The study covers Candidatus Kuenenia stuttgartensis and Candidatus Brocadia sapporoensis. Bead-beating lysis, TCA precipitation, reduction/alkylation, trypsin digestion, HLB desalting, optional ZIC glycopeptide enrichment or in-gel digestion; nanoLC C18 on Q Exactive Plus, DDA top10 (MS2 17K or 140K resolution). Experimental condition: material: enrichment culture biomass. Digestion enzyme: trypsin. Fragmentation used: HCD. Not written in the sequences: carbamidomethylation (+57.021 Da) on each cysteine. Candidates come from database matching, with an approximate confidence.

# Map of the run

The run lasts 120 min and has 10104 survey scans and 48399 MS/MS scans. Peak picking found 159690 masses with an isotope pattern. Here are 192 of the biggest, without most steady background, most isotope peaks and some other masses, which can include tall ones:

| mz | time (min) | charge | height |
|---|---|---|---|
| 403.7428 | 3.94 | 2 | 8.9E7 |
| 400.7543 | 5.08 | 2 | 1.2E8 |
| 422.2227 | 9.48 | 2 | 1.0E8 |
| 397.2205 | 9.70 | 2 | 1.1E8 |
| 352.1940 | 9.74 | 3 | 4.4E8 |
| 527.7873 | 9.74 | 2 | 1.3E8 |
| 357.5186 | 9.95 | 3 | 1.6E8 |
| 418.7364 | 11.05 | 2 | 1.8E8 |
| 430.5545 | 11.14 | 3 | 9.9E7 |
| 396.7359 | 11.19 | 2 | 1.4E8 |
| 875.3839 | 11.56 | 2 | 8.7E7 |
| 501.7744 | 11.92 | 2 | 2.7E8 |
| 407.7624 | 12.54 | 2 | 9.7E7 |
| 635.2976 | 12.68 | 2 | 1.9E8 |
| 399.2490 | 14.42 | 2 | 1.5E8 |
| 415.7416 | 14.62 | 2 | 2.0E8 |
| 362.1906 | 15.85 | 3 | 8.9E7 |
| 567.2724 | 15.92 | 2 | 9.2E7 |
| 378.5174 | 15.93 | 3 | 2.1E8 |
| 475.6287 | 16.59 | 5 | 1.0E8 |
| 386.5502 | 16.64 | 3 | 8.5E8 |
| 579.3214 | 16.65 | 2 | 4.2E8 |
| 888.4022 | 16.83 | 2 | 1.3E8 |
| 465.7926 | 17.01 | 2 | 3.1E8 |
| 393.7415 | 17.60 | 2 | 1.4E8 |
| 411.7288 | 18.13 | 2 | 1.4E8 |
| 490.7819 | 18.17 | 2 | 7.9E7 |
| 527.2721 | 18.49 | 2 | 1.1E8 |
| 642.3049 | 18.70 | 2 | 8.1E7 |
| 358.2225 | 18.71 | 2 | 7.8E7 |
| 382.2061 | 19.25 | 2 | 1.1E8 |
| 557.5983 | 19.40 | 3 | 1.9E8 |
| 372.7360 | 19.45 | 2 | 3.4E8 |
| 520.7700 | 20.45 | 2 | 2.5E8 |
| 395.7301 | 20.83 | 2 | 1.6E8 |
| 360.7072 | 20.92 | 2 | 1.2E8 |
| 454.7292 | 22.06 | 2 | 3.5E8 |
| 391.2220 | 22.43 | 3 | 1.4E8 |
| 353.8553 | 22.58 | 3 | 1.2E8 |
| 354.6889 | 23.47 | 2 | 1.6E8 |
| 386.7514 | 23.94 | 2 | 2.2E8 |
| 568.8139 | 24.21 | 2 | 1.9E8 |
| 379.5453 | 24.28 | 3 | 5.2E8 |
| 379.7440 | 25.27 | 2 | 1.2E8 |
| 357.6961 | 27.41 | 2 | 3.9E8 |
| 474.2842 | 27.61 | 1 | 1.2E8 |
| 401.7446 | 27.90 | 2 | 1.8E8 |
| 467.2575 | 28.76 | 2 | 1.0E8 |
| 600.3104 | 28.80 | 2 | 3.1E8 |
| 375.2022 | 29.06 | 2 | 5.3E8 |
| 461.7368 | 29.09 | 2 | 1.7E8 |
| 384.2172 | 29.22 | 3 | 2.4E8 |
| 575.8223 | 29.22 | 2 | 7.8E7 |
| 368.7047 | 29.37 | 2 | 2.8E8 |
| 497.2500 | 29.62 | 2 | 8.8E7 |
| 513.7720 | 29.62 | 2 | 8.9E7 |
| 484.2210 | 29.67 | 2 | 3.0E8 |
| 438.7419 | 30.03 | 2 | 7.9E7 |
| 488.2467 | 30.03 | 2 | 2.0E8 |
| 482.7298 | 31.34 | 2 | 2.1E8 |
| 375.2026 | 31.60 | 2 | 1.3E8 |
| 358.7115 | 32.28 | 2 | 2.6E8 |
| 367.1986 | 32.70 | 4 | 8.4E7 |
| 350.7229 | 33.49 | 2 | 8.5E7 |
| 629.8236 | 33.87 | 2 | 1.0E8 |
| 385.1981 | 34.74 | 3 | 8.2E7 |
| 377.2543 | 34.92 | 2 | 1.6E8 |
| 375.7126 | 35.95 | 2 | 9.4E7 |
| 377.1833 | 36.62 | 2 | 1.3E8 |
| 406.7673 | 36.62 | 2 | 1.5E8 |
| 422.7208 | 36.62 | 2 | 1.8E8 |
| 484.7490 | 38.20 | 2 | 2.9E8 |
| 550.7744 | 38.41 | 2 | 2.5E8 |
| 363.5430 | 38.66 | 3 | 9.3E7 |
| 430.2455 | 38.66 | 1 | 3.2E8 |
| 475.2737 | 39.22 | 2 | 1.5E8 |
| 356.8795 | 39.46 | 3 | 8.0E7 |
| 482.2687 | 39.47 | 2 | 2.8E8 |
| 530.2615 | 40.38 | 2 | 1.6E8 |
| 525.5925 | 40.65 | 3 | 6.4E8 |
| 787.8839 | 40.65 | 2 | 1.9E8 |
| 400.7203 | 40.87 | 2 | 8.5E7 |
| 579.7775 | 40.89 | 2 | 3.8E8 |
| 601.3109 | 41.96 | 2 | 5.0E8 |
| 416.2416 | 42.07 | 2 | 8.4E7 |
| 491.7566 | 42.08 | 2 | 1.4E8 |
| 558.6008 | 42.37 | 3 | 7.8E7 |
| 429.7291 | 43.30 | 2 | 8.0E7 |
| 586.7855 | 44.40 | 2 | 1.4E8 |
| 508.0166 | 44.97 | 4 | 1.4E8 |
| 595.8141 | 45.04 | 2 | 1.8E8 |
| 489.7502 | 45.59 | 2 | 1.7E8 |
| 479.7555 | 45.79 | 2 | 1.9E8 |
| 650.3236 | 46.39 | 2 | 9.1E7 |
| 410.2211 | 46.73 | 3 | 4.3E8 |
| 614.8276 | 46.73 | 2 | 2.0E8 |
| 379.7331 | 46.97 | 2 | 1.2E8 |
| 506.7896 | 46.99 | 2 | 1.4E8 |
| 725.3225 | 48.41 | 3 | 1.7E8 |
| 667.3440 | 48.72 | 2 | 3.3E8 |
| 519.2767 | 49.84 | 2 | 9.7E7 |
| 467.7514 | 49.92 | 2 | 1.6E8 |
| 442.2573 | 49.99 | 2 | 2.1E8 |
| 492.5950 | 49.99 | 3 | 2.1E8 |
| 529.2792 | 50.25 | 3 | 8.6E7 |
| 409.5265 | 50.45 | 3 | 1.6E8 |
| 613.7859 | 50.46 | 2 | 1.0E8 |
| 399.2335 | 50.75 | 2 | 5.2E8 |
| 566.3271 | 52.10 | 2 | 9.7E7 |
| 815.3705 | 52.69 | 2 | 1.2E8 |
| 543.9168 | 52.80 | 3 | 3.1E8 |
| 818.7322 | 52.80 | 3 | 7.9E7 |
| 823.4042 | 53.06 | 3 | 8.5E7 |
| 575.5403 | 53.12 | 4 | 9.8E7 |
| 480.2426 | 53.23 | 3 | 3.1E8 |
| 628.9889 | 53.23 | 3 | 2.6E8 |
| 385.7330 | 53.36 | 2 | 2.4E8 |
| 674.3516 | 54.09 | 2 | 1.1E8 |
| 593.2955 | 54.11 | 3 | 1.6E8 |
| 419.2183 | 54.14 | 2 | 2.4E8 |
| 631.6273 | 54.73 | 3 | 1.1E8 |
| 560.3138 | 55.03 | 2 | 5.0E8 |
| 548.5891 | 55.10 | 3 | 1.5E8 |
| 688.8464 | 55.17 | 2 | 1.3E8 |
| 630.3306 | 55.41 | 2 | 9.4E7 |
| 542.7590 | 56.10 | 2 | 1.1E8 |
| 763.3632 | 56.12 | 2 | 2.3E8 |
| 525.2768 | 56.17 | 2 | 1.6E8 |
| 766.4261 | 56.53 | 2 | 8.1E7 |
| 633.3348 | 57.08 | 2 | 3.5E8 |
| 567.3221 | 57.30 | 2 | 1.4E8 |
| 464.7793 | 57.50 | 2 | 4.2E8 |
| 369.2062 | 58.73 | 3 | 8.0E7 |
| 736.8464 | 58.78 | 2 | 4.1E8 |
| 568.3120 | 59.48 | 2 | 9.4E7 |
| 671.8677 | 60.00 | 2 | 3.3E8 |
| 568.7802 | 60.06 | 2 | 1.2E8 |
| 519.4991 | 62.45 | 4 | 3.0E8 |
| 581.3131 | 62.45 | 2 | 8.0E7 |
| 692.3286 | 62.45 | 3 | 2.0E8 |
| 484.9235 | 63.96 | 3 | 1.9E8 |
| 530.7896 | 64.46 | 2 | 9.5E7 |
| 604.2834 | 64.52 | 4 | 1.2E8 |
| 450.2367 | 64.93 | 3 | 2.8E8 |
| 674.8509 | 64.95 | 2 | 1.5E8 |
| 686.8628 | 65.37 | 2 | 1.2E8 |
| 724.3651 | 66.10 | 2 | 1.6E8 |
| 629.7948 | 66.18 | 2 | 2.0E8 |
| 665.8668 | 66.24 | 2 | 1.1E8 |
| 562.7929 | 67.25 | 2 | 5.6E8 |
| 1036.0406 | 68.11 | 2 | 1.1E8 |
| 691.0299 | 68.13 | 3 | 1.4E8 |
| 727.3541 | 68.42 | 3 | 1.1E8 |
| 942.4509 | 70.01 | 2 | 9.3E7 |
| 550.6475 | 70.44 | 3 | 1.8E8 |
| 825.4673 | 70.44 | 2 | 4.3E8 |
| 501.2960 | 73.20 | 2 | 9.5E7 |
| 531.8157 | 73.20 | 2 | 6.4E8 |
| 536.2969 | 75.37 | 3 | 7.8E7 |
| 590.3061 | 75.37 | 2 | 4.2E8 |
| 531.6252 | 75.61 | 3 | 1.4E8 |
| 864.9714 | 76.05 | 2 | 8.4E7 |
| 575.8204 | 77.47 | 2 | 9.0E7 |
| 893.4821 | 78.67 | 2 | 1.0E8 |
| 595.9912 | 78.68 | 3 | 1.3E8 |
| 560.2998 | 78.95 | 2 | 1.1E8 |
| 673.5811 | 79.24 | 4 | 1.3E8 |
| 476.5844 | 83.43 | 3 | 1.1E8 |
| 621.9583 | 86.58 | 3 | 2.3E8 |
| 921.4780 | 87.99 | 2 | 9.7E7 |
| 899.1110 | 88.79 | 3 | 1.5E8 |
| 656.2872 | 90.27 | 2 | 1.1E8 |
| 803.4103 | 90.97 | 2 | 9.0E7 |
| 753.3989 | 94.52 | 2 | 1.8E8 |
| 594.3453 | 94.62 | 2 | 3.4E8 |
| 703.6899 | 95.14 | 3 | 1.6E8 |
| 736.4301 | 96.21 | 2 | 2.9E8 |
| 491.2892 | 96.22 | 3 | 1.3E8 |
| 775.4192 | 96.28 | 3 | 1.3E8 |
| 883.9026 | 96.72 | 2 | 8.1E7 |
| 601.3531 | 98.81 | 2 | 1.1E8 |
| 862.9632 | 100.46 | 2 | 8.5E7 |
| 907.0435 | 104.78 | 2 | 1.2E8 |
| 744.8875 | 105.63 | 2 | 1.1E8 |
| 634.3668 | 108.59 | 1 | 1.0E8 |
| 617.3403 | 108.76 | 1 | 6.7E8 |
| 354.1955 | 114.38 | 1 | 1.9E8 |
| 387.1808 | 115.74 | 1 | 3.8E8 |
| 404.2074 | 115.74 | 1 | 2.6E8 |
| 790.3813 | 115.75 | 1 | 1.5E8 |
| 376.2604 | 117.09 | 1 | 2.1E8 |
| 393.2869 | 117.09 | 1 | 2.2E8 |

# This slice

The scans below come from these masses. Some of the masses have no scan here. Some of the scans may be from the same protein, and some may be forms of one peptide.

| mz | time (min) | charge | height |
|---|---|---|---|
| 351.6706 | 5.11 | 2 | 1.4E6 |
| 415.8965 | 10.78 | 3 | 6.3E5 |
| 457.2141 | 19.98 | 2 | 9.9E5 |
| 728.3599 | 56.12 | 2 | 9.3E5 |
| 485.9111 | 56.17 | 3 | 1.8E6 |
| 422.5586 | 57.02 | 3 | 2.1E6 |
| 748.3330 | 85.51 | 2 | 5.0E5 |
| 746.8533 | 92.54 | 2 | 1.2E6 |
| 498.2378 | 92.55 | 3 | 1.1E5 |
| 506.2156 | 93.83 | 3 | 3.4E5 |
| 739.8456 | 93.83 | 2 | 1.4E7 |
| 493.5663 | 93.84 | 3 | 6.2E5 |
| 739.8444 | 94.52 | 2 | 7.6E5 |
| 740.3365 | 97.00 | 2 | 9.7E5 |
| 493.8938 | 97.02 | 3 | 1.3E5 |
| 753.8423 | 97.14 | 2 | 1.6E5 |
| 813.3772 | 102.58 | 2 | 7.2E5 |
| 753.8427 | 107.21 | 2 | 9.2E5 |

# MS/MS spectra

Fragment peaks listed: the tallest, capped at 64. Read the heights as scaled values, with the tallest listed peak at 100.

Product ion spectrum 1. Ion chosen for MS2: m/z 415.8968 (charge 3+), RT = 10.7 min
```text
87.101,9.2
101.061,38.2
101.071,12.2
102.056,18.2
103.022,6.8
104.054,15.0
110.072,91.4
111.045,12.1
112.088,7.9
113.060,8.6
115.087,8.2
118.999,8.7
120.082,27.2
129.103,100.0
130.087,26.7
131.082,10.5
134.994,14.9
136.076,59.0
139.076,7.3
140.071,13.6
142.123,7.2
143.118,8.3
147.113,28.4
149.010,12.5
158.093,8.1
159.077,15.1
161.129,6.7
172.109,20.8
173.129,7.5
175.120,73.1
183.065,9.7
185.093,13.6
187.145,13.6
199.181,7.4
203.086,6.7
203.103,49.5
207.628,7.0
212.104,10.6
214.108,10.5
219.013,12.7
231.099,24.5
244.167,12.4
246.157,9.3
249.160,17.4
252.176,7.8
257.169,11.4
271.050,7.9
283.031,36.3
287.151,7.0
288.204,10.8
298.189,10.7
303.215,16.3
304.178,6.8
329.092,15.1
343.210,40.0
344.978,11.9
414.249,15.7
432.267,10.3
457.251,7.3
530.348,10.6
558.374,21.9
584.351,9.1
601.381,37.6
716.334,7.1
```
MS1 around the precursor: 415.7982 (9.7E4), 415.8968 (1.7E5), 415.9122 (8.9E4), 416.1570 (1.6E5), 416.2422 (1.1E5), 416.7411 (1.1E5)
Likeliest peptide: FRKVEENPAR
Confidence: secure
Lower-ranked matches: -
Protein: Cytochrome c (kuste4313, Q1Q4Z1, Kuenenia stuttgartiensis)
Labelled peaks: 102.056 [E immonium], 112.088 [R-NH3 immonium], 120.082 [F immonium], 158.093 [y1-NH3], 172.109 [y3++], 175.120 [y1], 246.157 [y2], 257.169 [b4-H2O++], 287.151 [b2-NH3], 304.178 [b2], 343.210 [y3], 457.251 [y4]

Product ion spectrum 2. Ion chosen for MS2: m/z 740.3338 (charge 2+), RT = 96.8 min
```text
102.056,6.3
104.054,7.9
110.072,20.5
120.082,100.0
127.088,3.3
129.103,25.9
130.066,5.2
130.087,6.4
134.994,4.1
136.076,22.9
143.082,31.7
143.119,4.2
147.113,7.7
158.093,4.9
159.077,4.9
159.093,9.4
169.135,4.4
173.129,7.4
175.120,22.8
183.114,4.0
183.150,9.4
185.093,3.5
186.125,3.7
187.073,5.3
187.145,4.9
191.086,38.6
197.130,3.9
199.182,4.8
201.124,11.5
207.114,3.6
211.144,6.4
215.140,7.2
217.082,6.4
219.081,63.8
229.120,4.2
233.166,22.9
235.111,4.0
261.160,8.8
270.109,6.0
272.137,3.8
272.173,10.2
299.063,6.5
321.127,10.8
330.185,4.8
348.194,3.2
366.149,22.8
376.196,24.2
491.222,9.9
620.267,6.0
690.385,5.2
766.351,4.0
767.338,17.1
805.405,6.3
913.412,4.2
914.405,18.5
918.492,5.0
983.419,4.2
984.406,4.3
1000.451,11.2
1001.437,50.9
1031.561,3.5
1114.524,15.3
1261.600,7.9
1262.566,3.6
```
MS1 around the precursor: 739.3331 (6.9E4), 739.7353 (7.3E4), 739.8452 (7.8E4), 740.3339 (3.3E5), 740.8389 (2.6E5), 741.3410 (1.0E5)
Likeliest peptide: SMFISFFEN[+0.9840]SNR
Confidence: secure
Lower-ranked matches: -
Protein: Cytochrome c (kuste4313, Q1Q4Z1, Kuenenia stuttgartiensis)
Labelled peaks: 102.056 [E immonium], 104.054 [M immonium], 120.082 [F immonium], 158.093 [y1-NH3], 173.129 [internal IS-CO], 175.120 [y1], 183.114 [internal IS-H2O], 191.086 [a2], 201.124 [internal IS], 207.114 [internal SF-CO], 219.081 [b2], 233.166 [internal FI-CO], 235.111 [internal SF], 261.160 [internal FI], 272.137 [y2-NH3], 330.185 [internal FIS-H2O], 348.194 [internal FIS], 366.149 [b3], 376.196 [y3], 491.222 [y4], 620.267 [y5], 767.338 [y6], 914.405 [y7], 983.419 [y8-H2O], 984.406 [y8-NH3], 1001.437 [y8], 1114.524 [y9], 1261.600 [y10]

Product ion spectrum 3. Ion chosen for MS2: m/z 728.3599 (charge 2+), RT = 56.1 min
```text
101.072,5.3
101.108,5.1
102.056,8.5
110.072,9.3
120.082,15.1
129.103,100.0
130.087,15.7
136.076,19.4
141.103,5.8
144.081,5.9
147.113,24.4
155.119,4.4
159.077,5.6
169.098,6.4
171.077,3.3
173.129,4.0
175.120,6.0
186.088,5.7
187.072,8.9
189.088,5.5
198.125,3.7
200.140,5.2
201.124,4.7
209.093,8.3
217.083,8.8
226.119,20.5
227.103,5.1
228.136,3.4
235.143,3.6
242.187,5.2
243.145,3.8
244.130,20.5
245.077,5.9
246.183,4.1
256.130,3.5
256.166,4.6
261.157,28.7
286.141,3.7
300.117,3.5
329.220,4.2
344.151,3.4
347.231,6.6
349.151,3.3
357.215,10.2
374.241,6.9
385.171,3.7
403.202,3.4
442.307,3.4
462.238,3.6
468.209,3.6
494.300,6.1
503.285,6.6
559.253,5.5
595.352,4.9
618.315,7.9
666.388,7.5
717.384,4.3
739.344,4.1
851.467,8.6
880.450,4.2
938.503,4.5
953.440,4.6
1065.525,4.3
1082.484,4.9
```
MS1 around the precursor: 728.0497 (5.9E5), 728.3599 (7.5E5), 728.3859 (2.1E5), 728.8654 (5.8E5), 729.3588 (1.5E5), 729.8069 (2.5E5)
Likeliest peptide: KDFANYVDEINK
Confidence: secure
Lower-ranked matches: -
Protein: Cytochrome c (kuste4313, Q1Q4Z1, Kuenenia stuttgartiensis)
Labelled peaks: 101.108 [a1], 102.056 [E immonium], 120.082 [F immonium], 129.103 [y1-H2O], 130.087 [y1-NH3], 136.076 [Y immonium], 147.113 [y1], 186.088 [internal AN], 200.140 [internal IN-CO], 217.083 [internal DE-CO], 226.119 [b2-H2O], 227.103 [b2-NH3], 228.136 [internal IN], 243.145 [y2-H2O], 244.130 [b2], 245.077 [internal DE], 261.157 [y2], 349.151 [internal ANY], 357.215 [y3-NH3], 374.241 [y3], 462.238 [b4], 503.285 [y4], 559.253 [b5-NH3], 618.315 [y5], 717.384 [y6], 739.344 [b6], 880.450 [y7], 953.440 [b8], 1065.525 [y9], 1082.484 [b9]

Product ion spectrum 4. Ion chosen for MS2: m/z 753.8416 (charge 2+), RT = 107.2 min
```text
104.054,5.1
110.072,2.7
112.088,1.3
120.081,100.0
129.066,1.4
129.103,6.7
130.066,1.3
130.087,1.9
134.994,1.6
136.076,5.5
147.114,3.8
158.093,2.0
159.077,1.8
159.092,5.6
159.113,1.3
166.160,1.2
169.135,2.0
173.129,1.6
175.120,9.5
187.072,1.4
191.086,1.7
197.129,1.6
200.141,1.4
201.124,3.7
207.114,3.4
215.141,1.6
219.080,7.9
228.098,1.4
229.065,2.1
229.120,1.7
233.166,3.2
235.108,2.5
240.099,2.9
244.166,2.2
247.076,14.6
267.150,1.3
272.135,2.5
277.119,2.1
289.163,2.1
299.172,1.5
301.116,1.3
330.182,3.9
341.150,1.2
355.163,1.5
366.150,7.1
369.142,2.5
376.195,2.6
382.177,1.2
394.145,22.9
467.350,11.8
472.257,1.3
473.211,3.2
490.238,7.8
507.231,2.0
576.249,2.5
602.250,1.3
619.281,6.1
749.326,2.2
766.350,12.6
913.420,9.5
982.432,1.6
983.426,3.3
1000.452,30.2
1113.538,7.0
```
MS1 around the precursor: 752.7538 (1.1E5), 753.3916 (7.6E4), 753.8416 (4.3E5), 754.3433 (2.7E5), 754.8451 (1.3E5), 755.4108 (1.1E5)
Likeliest peptide: [+27.9949]-SMFISFFENSNR
Confidence: favoured
Lower-ranked matches: S[+27.9949]MFISFFENSNR [outside chance]
The site of the modification is ambiguous.
Protein: Cytochrome c (kuste4313, Q1Q4Z1, Kuenenia stuttgartiensis)
Labelled peaks (first sequence): 104.054 [M immonium], 112.088 [R-NH3 immonium], 120.081 [F immonium], 158.093 [y1-NH3], 173.129 [internal IS-CO], 175.120 [y1], 201.124 [internal IS], 207.114 [internal SF-CO], 219.080 [a2], 229.065 [b2-H2O], 235.108 [internal SF], 247.076 [b2], 272.135 [y2-NH3], 277.119 [internal FE], 289.163 [y2], 366.150 [a3], 376.195 [y3], 382.177 [internal SFF], 394.145 [b3], 473.211 [y4-NH3], 490.238 [y4], 507.231 [b4], 576.249 [b5-H2O], 602.250 [y5-NH3], 619.281 [y5], 749.326 [y6-NH3], 766.350 [y6], 913.420 [y7], 982.432 [y8-H2O], 983.426 [y8-NH3], 1000.452 [y8], 1113.538 [y9]

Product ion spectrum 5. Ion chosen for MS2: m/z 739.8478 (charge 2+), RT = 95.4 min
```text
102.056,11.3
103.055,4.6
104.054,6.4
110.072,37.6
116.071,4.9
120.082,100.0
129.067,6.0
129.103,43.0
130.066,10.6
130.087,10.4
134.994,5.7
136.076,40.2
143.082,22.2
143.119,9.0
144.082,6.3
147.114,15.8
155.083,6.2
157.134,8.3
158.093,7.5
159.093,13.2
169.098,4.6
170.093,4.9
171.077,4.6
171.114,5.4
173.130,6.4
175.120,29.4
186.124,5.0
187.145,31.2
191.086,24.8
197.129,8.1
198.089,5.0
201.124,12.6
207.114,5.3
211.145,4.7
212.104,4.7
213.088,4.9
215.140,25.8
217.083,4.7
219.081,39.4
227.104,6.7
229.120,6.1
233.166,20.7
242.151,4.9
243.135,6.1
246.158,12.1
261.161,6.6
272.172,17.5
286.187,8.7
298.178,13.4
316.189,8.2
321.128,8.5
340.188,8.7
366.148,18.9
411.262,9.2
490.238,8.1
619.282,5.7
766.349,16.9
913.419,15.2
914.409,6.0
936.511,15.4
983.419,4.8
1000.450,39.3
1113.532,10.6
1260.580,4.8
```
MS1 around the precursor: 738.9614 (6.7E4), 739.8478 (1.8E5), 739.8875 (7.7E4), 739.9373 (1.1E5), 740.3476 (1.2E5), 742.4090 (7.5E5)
Relative to scan 2, the neutral mass is about 0.97 Da lighter. Recurring here: scan 2's b2, b3 and y1. Shifted by that mass: scan 2's y4 to 490.238, y5 to 619.282, y6 to 766.349, y7 to 913.419, y8 to 1000.450.
Likeliest peptide: SMFISFFENSNR
Confidence: probable
Lower-ranked matches: -
Protein: Cytochrome c (kuste4313, Q1Q4Z1, Kuenenia stuttgartiensis)
Labelled peaks: 102.056 [E immonium], 104.054 [M immonium], 120.082 [F immonium], 158.093 [y1-NH3], 175.120 [y1], 191.086 [a2], 219.081 [b2], 366.148 [b3], 490.238 [y4], 619.282 [y5], 766.349 [y6], 913.419 [y7], 983.419 [y8-NH3], 1000.450 [y8], 1113.532 [y9]

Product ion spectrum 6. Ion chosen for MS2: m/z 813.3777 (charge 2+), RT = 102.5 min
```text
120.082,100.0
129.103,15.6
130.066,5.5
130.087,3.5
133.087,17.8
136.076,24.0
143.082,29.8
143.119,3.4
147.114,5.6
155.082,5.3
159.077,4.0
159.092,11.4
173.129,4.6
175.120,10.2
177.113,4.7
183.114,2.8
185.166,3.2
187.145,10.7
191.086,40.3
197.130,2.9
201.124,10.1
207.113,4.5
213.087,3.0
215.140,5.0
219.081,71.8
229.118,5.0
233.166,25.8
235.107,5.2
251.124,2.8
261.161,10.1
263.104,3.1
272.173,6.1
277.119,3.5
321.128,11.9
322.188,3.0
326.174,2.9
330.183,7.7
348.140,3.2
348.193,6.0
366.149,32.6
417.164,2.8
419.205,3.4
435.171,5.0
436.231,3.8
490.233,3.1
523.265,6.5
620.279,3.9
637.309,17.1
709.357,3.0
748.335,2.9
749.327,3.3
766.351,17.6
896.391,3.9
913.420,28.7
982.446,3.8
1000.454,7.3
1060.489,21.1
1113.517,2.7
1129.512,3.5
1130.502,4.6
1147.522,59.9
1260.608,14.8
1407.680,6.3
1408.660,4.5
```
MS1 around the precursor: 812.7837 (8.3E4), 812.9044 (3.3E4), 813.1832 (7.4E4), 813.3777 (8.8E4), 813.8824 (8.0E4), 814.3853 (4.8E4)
Relative to scan 5, the neutral mass is about 147.06 Da heavier. The peaks in common include that scan's b2 and b3. Moved by the same mass: that scan's y1 to 322.188 (y2 here), y4 to 637.309 (y5 here), y5 to 766.351 (y6 here), y6 to 913.420 (y7 here), y7 to 1060.489 (y8 here).
Likeliest peptide: SMFISFFENSNRF
Confidence: secure
Lower-ranked matches: -
Protein: Cytochrome c (kuste4313, Q1Q4Z1, Kuenenia stuttgartiensis)
Labelled peaks: 120.082 [F immonium], 173.129 [internal IS-CO], 183.114 [internal IS-H2O], 191.086 [a2], 201.124 [internal IS], 207.113 [internal SF-CO], 219.081 [b2], 233.166 [internal FI-CO], 235.107 [internal SF], 261.161 [internal FI], 277.119 [internal FE], 322.188 [y2], 330.183 [internal FIS-H2O], 348.140 [b3-H2O], 348.193 [internal FIS], 366.149 [b3], 419.205 [y3-NH3], 436.231 [y3], 523.265 [y4], 620.279 [y5-NH3], 637.309 [y5], 748.335 [y6-H2O], 749.327 [y6-NH3], 766.351 [y6], 896.391 [y7-NH3], 913.420 [y7], 1060.489 [y8], 1129.512 [y9-H2O], 1130.502 [y9-NH3], 1147.522 [y9], 1260.608 [y10], 1407.680 [y11]

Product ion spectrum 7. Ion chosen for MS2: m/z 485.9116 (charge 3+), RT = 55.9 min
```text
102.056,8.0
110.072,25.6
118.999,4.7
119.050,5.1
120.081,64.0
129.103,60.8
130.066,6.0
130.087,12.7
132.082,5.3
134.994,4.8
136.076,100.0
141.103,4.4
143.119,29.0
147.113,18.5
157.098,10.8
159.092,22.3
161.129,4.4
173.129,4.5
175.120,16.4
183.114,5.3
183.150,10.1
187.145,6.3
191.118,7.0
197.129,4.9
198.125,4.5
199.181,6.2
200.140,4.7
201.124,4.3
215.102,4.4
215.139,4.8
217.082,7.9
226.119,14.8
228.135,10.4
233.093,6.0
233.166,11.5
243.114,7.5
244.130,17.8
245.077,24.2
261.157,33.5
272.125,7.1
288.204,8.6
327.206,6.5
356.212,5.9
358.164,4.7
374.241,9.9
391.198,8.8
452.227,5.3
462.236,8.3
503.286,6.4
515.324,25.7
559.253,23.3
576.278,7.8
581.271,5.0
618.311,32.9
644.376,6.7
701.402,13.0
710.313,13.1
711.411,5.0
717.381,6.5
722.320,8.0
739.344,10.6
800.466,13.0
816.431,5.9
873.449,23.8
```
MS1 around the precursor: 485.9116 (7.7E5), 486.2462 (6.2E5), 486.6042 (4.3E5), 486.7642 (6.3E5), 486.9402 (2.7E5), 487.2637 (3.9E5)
The same neutral mass as scan 3, in a different charge state and at about the same time. Recurring here: scan 3's b4, b6, y1, y2, y3, y4, y5 and y6.
Likeliest peptide: KDFANYVDEINK
Confidence: secure
Lower-ranked matches: -
Protein: Cytochrome c (kuste4313, Q1Q4Z1, Kuenenia stuttgartiensis)
Labelled peaks: 102.056 [E immonium], 120.081 [F immonium], 129.103 [y1-H2O], 130.087 [y1-NH3], 136.076 [Y immonium], 147.113 [y1], 200.140 [internal IN-CO], 215.102 [internal VD], 217.082 [internal DE-CO], 226.119 [b2-H2O], 228.135 [internal IN], 244.130 [b2], 245.077 [internal DE], 261.157 [y2], 358.164 [internal DEI], 374.241 [y3], 391.198 [b3], 462.236 [b4], 503.286 [y4], 559.253 [b5-NH3], 576.278 [b5], 618.311 [y5], 717.381 [y6], 722.320 [b6-NH3], 739.344 [b6]

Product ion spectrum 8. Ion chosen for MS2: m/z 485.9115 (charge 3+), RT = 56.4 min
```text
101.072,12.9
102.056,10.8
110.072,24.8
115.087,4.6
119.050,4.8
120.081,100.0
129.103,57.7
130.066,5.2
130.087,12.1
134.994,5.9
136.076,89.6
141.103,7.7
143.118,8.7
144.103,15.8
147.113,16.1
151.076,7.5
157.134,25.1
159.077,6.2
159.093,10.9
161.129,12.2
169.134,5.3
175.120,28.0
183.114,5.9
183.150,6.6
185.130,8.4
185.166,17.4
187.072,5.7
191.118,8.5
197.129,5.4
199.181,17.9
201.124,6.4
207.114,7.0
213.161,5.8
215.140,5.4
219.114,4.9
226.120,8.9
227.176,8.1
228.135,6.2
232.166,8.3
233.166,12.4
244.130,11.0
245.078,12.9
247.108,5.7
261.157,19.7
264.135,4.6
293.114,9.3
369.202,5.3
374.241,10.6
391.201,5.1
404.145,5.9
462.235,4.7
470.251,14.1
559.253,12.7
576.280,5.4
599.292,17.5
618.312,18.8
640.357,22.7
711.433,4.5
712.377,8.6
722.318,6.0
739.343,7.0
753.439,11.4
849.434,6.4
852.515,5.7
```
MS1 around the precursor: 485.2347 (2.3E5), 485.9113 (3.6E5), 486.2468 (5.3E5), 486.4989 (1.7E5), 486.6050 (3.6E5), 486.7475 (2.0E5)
Same precursor as scan 7 and at about the same time. Recurring here: scan 7's b3, b4, b5, b6, y1, y2, y3 and y5.
Likeliest peptide: KDFANYVDEINK
Confidence: secure
Lower-ranked matches: -
Protein: Cytochrome c (kuste4313, Q1Q4Z1, Kuenenia stuttgartiensis)
Labelled peaks: 102.056 [E immonium], 120.081 [F immonium], 129.103 [y1-H2O], 130.087 [y1-NH3], 136.076 [Y immonium], 147.113 [y1], 226.120 [b2-H2O], 244.130 [b2], 261.157 [y2], 374.241 [y3], 391.201 [b3], 462.235 [b4], 559.253 [b5-NH3], 576.280 [b5], 618.312 [y5], 722.318 [b6-NH3], 739.343 [b6]
Probably mixed in: ALQYEVIGITGHR/3 at m/z 486.27, with 175.120 [y1], 185.130 [b2], 369.202 [y3], 470.251 [y4], 640.357 [y6], 753.439 [y7]

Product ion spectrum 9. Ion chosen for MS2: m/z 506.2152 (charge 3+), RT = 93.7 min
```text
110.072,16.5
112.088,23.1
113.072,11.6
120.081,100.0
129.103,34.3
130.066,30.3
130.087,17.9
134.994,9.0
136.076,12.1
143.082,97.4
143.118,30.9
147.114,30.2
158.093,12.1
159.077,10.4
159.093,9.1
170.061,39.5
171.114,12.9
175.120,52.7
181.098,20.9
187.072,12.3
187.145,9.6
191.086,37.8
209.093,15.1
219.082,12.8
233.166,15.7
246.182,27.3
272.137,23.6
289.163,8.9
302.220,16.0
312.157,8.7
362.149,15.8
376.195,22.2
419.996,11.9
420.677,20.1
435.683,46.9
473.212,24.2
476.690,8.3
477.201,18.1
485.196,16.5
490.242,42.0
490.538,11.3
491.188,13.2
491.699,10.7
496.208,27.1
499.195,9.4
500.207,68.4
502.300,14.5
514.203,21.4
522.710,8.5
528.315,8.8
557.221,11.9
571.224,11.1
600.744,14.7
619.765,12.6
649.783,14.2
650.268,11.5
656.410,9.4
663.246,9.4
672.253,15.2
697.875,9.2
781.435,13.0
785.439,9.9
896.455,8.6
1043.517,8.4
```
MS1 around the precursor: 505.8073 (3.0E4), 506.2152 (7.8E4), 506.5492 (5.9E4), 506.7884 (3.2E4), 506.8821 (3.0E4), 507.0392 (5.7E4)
Likeliest peptide: SMFISFFENSNR with a potassium ion in place of a proton (+37.956 Da) (unlocalised)
Confidence: uncertain
Lower-ranked matches: -
Protein: Cytochrome c (kuste4313, Q1Q4Z1, Kuenenia stuttgartiensis), if the peptide is right
Labelled peaks: 112.088 [R-NH3 immonium], 120.081 [F immonium], 158.093 [y1-NH3], 175.120 [y1], 191.086 [a2], 219.082 [b2], 272.137 [y2-NH3], 289.163 [y2], 376.195 [y3], 473.212 [y4-NH3], 490.242 [y4], 500.207 [precursor-H2O+++], 649.783 [y10++]

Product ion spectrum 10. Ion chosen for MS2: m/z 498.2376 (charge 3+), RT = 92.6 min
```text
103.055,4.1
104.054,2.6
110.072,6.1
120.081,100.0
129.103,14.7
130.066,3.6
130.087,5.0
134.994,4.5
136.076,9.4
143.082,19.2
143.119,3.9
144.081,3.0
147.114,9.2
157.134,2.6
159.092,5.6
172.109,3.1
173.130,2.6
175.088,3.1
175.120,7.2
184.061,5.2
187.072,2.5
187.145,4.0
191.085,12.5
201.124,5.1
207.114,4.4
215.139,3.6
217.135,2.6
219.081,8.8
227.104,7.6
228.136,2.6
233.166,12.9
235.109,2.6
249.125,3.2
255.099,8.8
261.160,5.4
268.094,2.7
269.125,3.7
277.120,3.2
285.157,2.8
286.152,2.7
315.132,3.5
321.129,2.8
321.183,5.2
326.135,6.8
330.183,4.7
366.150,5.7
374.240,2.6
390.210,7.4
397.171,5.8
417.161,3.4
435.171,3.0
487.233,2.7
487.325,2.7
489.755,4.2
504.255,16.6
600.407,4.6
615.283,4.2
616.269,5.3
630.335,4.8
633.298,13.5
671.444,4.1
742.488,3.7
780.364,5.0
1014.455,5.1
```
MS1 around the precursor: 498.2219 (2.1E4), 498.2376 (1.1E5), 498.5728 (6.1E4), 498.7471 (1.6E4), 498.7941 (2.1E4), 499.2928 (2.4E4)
Against scan 5, the neutral mass is about 14.01 Da heavier. The peaks in common include that scan's b2 and b3. Shifted by that mass: that scan's y4 to 504.255, y5 to 633.298, y6 to 780.364, y8 to 1014.455.
Likeliest peptide: SMFISFFENSNR[+14.0157]
Confidence: favoured
Lower-ranked matches: -
Protein: Cytochrome c (kuste4313, Q1Q4Z1, Kuenenia stuttgartiensis), if the peptide is right
Labelled peaks: 104.054 [M immonium], 120.081 [F immonium], 172.109 [y1-NH3], 173.130 [internal IS-CO], 191.085 [a2], 201.124 [internal IS], 207.114 [internal SF-CO], 219.081 [b2], 233.166 [internal FI-CO], 235.109 [internal SF], 249.125 [internal FE-CO], 261.160 [internal FI], 277.120 [internal FE], 286.152 [y2-NH3], 366.150 [b3], 390.210 [y3], 487.233 [y4-NH3], 504.255 [y4], 615.283 [y5-H2O], 616.269 [y5-NH3], 633.298 [y5], 780.364 [y6], 1014.455 [y8]

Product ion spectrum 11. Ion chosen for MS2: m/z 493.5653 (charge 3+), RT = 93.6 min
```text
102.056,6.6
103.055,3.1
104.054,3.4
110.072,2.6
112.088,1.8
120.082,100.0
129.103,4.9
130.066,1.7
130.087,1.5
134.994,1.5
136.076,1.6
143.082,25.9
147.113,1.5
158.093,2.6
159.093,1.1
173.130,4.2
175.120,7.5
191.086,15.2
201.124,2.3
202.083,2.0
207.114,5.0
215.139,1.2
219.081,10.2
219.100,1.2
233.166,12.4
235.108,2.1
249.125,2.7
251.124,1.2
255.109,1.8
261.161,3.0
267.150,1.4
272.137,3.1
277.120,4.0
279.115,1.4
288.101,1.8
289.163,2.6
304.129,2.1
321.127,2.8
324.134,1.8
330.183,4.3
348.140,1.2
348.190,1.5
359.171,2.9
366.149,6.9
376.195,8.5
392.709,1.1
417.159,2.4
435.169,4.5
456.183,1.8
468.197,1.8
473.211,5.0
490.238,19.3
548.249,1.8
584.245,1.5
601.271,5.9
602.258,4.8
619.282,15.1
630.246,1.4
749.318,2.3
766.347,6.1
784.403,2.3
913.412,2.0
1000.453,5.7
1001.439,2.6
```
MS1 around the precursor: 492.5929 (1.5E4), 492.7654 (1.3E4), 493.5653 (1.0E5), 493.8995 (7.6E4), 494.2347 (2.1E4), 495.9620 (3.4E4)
Same neutral mass as scan 5, in a different charge state, but 2 min earlier. The peaks in common include that scan's b2, b3, y1, y4, y5, y6, y7 and y8.
Likeliest peptide: SMFISFFENSNR
Confidence: secure
Lower-ranked matches: -
Protein: Cytochrome c (kuste4313, Q1Q4Z1, Kuenenia stuttgartiensis)
Labelled peaks: 102.056 [E immonium], 104.054 [M immonium], 112.088 [R-NH3 immonium], 120.082 [F immonium], 158.093 [y1-NH3], 173.130 [internal IS-CO], 175.120 [y1], 191.086 [a2], 201.124 [internal IS], 202.083 [internal NS], 207.114 [internal SF-CO], 219.081 [b2], 233.166 [internal FI-CO], 235.108 [internal SF], 249.125 [internal FE-CO], 251.124 [internal MF-CO], 261.161 [internal FI], 272.137 [y2-NH3], 277.120 [internal FE], 279.115 [internal MF], 289.163 [y2], 348.140 [b3-H2O], 359.171 [y3-NH3], 366.149 [b3], 376.195 [y3], 473.211 [y4-NH3], 490.238 [y4], 601.271 [y5-H2O], 602.258 [y5-NH3], 619.282 [y5], 749.318 [y6-NH3], 766.347 [y6], 913.412 [y7], 1000.453 [y8]

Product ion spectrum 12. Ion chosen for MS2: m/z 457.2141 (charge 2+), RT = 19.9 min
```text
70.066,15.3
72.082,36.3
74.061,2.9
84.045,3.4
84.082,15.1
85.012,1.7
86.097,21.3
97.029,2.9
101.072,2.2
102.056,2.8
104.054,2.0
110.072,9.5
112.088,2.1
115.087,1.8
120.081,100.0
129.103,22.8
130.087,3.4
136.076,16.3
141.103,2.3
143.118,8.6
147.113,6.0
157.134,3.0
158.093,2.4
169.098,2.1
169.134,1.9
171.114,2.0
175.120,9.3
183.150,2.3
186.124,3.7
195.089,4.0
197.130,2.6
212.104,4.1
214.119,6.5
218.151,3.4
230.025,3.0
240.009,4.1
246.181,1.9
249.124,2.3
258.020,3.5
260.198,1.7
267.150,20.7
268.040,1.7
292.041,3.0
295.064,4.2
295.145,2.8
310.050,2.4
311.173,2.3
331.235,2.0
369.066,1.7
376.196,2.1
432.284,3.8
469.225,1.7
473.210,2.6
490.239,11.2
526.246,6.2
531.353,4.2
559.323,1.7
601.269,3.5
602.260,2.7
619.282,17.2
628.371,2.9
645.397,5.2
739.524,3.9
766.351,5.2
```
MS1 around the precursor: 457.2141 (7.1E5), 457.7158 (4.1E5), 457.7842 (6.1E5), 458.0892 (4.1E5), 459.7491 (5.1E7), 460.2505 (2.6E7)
Against scan 11, the neutral mass is about 565.26 Da lighter. The peaks in common include scan 11's y1, y3, y4, y5 and y6.
Likeliest peptide: FFENSNR
Confidence: secure
Lower-ranked matches: -
Protein: Cytochrome c (kuste4313, Q1Q4Z1, Kuenenia stuttgartiensis)
Labelled peaks: 84.045 [E-H2O immonium], 102.056 [E immonium], 112.088 [R-NH3 immonium], 120.081 [F immonium], 158.093 [y1-NH3], 175.120 [y1], 267.150 [a2], 295.145 [b2], 376.196 [y3], 473.210 [y4-NH3], 490.239 [y4], 601.269 [y5-H2O], 602.260 [y5-NH3], 619.282 [y5], 766.351 [y6]

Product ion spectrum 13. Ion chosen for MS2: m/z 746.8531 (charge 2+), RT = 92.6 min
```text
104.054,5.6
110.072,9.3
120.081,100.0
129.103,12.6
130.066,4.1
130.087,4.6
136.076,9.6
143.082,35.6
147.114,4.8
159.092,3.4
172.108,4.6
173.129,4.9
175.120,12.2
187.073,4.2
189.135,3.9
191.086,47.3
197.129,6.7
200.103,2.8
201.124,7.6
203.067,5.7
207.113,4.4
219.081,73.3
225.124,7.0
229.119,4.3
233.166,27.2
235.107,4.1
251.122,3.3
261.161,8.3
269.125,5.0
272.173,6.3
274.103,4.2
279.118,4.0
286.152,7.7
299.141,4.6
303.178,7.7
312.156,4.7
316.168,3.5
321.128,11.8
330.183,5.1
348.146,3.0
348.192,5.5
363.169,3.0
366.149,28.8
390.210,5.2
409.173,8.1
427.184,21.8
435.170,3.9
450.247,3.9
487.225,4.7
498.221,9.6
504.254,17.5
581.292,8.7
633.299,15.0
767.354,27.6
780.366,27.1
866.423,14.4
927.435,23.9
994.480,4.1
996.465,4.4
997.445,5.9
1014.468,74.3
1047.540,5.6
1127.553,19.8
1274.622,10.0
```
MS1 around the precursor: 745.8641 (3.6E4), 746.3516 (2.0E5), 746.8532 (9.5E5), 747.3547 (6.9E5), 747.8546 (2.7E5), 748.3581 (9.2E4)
Against scan 5, the neutral mass is about 14.01 Da heavier. Recurring here: scan 5's b2 and b3. Moved by the same mass: scan 5's y1 to 189.135, y4 to 504.254, y5 to 633.299, y6 to 780.366, y7 to 927.435.
Likeliest peptide: SMFISFFENSNR[+14.0157]
Confidence: probable
Lower-ranked matches: -
Protein: Cytochrome c (kuste4313, Q1Q4Z1, Kuenenia stuttgartiensis)
Labelled peaks: 104.054 [M immonium], 120.081 [F immonium], 172.108 [y1-NH3], 173.129 [internal IS-CO], 189.135 [y1], 191.086 [a2], 201.124 [internal IS], 207.113 [internal SF-CO], 219.081 [b2], 233.166 [internal FI-CO], 235.107 [internal SF], 251.122 [internal MF-CO], 261.161 [internal FI], 279.118 [internal MF], 286.152 [y2-NH3], 303.178 [y2], 330.183 [internal FIS-H2O], 348.192 [internal FIS], 366.149 [b3], 390.210 [y3], 487.225 [y4-NH3], 504.254 [y4], 633.299 [y5], 780.366 [y6], 927.435 [y7], 996.465 [y8-H2O], 997.445 [y8-NH3], 1014.468 [y8], 1127.553 [y9], 1274.622 [y10]

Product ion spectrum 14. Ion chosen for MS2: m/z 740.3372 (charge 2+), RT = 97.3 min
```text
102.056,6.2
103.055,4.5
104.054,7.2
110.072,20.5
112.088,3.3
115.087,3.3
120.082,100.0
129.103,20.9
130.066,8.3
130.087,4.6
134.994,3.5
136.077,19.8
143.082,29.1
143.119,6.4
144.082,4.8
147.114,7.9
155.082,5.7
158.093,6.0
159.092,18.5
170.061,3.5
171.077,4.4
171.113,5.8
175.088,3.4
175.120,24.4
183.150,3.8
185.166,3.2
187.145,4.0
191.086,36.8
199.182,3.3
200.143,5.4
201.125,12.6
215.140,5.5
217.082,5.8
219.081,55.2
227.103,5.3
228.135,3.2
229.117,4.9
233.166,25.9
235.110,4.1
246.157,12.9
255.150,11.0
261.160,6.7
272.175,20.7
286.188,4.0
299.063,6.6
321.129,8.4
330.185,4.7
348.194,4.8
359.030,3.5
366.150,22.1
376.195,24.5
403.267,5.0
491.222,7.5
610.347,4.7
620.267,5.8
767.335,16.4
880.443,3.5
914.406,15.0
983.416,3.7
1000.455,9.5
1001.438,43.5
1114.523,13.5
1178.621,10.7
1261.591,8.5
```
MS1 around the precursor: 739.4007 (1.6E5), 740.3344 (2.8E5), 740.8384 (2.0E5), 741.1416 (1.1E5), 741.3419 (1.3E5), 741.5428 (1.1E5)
The same precursor as scan 2 and at about the same time. Recurring here: that scan's y3, y4, y5, y6, y7, y8, y9 and y10.
Likeliest peptide: SMFISFFEN[+0.9840]SNR
Confidence: probable
Lower-ranked matches: -
Protein: Cytochrome c (kuste4313, Q1Q4Z1, Kuenenia stuttgartiensis)
Labelled peaks: 102.056 [E immonium], 104.054 [M immonium], 112.088 [R-NH3 immonium], 120.082 [F immonium], 158.093 [y1-NH3], 175.120 [y1], 191.086 [a2], 201.125 [internal IS], 219.081 [b2], 233.166 [internal FI-CO], 235.110 [internal SF], 261.160 [internal FI], 330.185 [internal FIS-H2O], 348.194 [internal FIS], 366.150 [b3], 376.195 [y3], 491.222 [y4], 620.267 [y5], 767.335 [y6], 914.406 [y7], 1001.438 [y8], 1114.523 [y9], 1261.591 [y10]

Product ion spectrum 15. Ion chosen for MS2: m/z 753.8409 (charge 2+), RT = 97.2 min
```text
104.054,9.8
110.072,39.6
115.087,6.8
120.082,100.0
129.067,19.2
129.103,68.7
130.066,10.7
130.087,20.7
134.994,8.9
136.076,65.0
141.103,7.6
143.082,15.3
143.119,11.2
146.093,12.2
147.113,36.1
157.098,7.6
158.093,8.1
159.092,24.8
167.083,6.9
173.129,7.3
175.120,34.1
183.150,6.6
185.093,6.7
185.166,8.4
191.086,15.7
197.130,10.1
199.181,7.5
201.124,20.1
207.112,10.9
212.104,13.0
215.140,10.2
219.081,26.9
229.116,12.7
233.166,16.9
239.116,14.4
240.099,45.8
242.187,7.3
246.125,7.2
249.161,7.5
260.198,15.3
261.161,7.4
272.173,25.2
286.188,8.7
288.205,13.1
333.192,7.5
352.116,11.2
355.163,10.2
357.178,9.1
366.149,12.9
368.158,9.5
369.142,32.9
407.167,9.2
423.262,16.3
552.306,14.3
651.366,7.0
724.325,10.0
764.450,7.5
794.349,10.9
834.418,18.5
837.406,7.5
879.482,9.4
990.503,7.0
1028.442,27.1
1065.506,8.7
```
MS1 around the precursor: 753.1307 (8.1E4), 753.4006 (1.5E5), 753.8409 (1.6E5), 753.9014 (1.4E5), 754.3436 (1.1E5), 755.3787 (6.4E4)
Likeliest peptide: SMFISFFENS[+27.9949]NR
Confidence: outside chance
Lower-ranked matches: -
Protein: Cytochrome c (kuste4313, Q1Q4Z1, Kuenenia stuttgartiensis), if the peptide is right
Labelled peaks: 104.054 [M immonium], 120.082 [F immonium], 158.093 [y1-NH3], 175.120 [y1], 191.086 [a2], 219.081 [b2], 366.149 [b3], 794.349 [y6], 1028.442 [y8]

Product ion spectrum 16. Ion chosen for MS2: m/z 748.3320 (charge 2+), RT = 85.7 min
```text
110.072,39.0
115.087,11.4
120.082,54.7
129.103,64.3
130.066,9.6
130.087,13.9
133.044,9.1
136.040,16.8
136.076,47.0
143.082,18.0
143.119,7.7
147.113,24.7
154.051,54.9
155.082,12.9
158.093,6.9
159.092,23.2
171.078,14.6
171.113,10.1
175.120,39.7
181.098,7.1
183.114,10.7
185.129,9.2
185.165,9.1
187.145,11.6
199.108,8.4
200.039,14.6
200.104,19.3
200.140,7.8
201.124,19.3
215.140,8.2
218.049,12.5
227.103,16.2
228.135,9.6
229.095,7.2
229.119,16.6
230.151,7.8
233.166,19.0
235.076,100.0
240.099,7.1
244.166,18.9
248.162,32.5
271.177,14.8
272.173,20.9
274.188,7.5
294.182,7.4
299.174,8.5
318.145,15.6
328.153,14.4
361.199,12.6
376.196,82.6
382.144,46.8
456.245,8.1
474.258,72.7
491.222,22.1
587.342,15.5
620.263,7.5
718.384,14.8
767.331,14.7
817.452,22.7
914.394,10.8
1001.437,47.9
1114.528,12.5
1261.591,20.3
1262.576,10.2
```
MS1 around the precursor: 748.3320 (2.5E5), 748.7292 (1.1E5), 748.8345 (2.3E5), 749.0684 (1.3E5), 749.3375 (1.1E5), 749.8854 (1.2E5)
Relative to scan 14, this peptide measures about 15.99 Da heavier. Recurring here: that scan's y3, y4, y5, y6, y7, y8, y9 and y10. Shifted by that mass: scan 14's b2 to 235.076, b3 to 382.144.
Likeliest peptide: SM[+15.9949]FISFFEN[+0.9840]SNR
Confidence: probable
Lower-ranked matches: SM[+15.9949]FISFFENSN[+0.9840]R [outside chance]
The site of the modification is ambiguous.
Protein: Cytochrome c (kuste4313, Q1Q4Z1, Kuenenia stuttgartiensis)
Labelled peaks (first sequence): 120.082 [F immonium], 158.093 [y1-NH3], 171.078 [b2-CH4SO], 175.120 [y1], 235.076 [b2], 318.145 [b3-CH4SO], 376.196 [y3], 382.144 [b3], 491.222 [y4], 620.263 [y5], 767.331 [y6], 914.394 [y7], 1001.437 [y8], 1114.528 [y9], 1261.591 [y10]

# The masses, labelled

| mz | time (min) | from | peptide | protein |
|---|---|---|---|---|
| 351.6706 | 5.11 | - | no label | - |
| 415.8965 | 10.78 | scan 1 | FRKVEENPAR | Cytochrome c (Q1Q4Z1) |
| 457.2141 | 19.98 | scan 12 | FFENSNR | Cytochrome c (Q1Q4Z1) |
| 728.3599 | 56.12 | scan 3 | KDFANYVDEINK | Cytochrome c (Q1Q4Z1) |
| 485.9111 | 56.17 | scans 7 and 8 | KDFANYVDEINK | Cytochrome c (Q1Q4Z1) |
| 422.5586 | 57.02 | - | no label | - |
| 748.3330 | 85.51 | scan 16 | SM[+15.9949]FISFFEN[+0.9840]SNR (site uncertain) | Cytochrome c (Q1Q4Z1) |
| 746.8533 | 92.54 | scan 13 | SMFISFFENSNR[+14.0157] | Cytochrome c (Q1Q4Z1) |
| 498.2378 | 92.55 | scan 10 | SMFISFFENSNR[+14.0157] (uncertain) | Cytochrome c (Q1Q4Z1), if the peptide is right |
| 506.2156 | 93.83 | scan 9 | SMFISFFENSNR plus a potassium ion in place of a proton (+37.956 Da), site not determined (only a guess) | Cytochrome c (Q1Q4Z1), if the peptide is right |
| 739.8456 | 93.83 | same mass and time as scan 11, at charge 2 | SMFISFFENSNR | Cytochrome c (Q1Q4Z1) |
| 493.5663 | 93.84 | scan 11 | SMFISFFENSNR | Cytochrome c (Q1Q4Z1) |
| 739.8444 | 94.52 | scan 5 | SMFISFFENSNR | Cytochrome c (Q1Q4Z1) |
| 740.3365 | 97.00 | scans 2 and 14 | SMFISFFEN[+0.9840]SNR | Cytochrome c (Q1Q4Z1) |
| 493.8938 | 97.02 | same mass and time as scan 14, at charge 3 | SMFISFFEN[+0.9840]SNR | Cytochrome c (Q1Q4Z1) |
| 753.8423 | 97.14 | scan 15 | SMFISFFENS[+27.9949]NR (only a guess) | Cytochrome c (Q1Q4Z1), if the peptide is right |
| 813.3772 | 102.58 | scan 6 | SMFISFFENSNRF | Cytochrome c (Q1Q4Z1) |
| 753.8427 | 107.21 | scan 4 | [+27.9949]-SMFISFFENSNR (site uncertain) | Cytochrome c (Q1Q4Z1) |

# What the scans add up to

- Scans 1, 2, 3, 4, 5, 6, 7, 8, 11, 12, 13, 14 and 16: 5 peptides of Cytochrome c (kuste4313, Q1Q4Z1, Kuenenia stuttgartiensis). These scans cover residues 106-127 and 132-143 of its 181 residues. Scans 9, 10 and 15 may belong here too.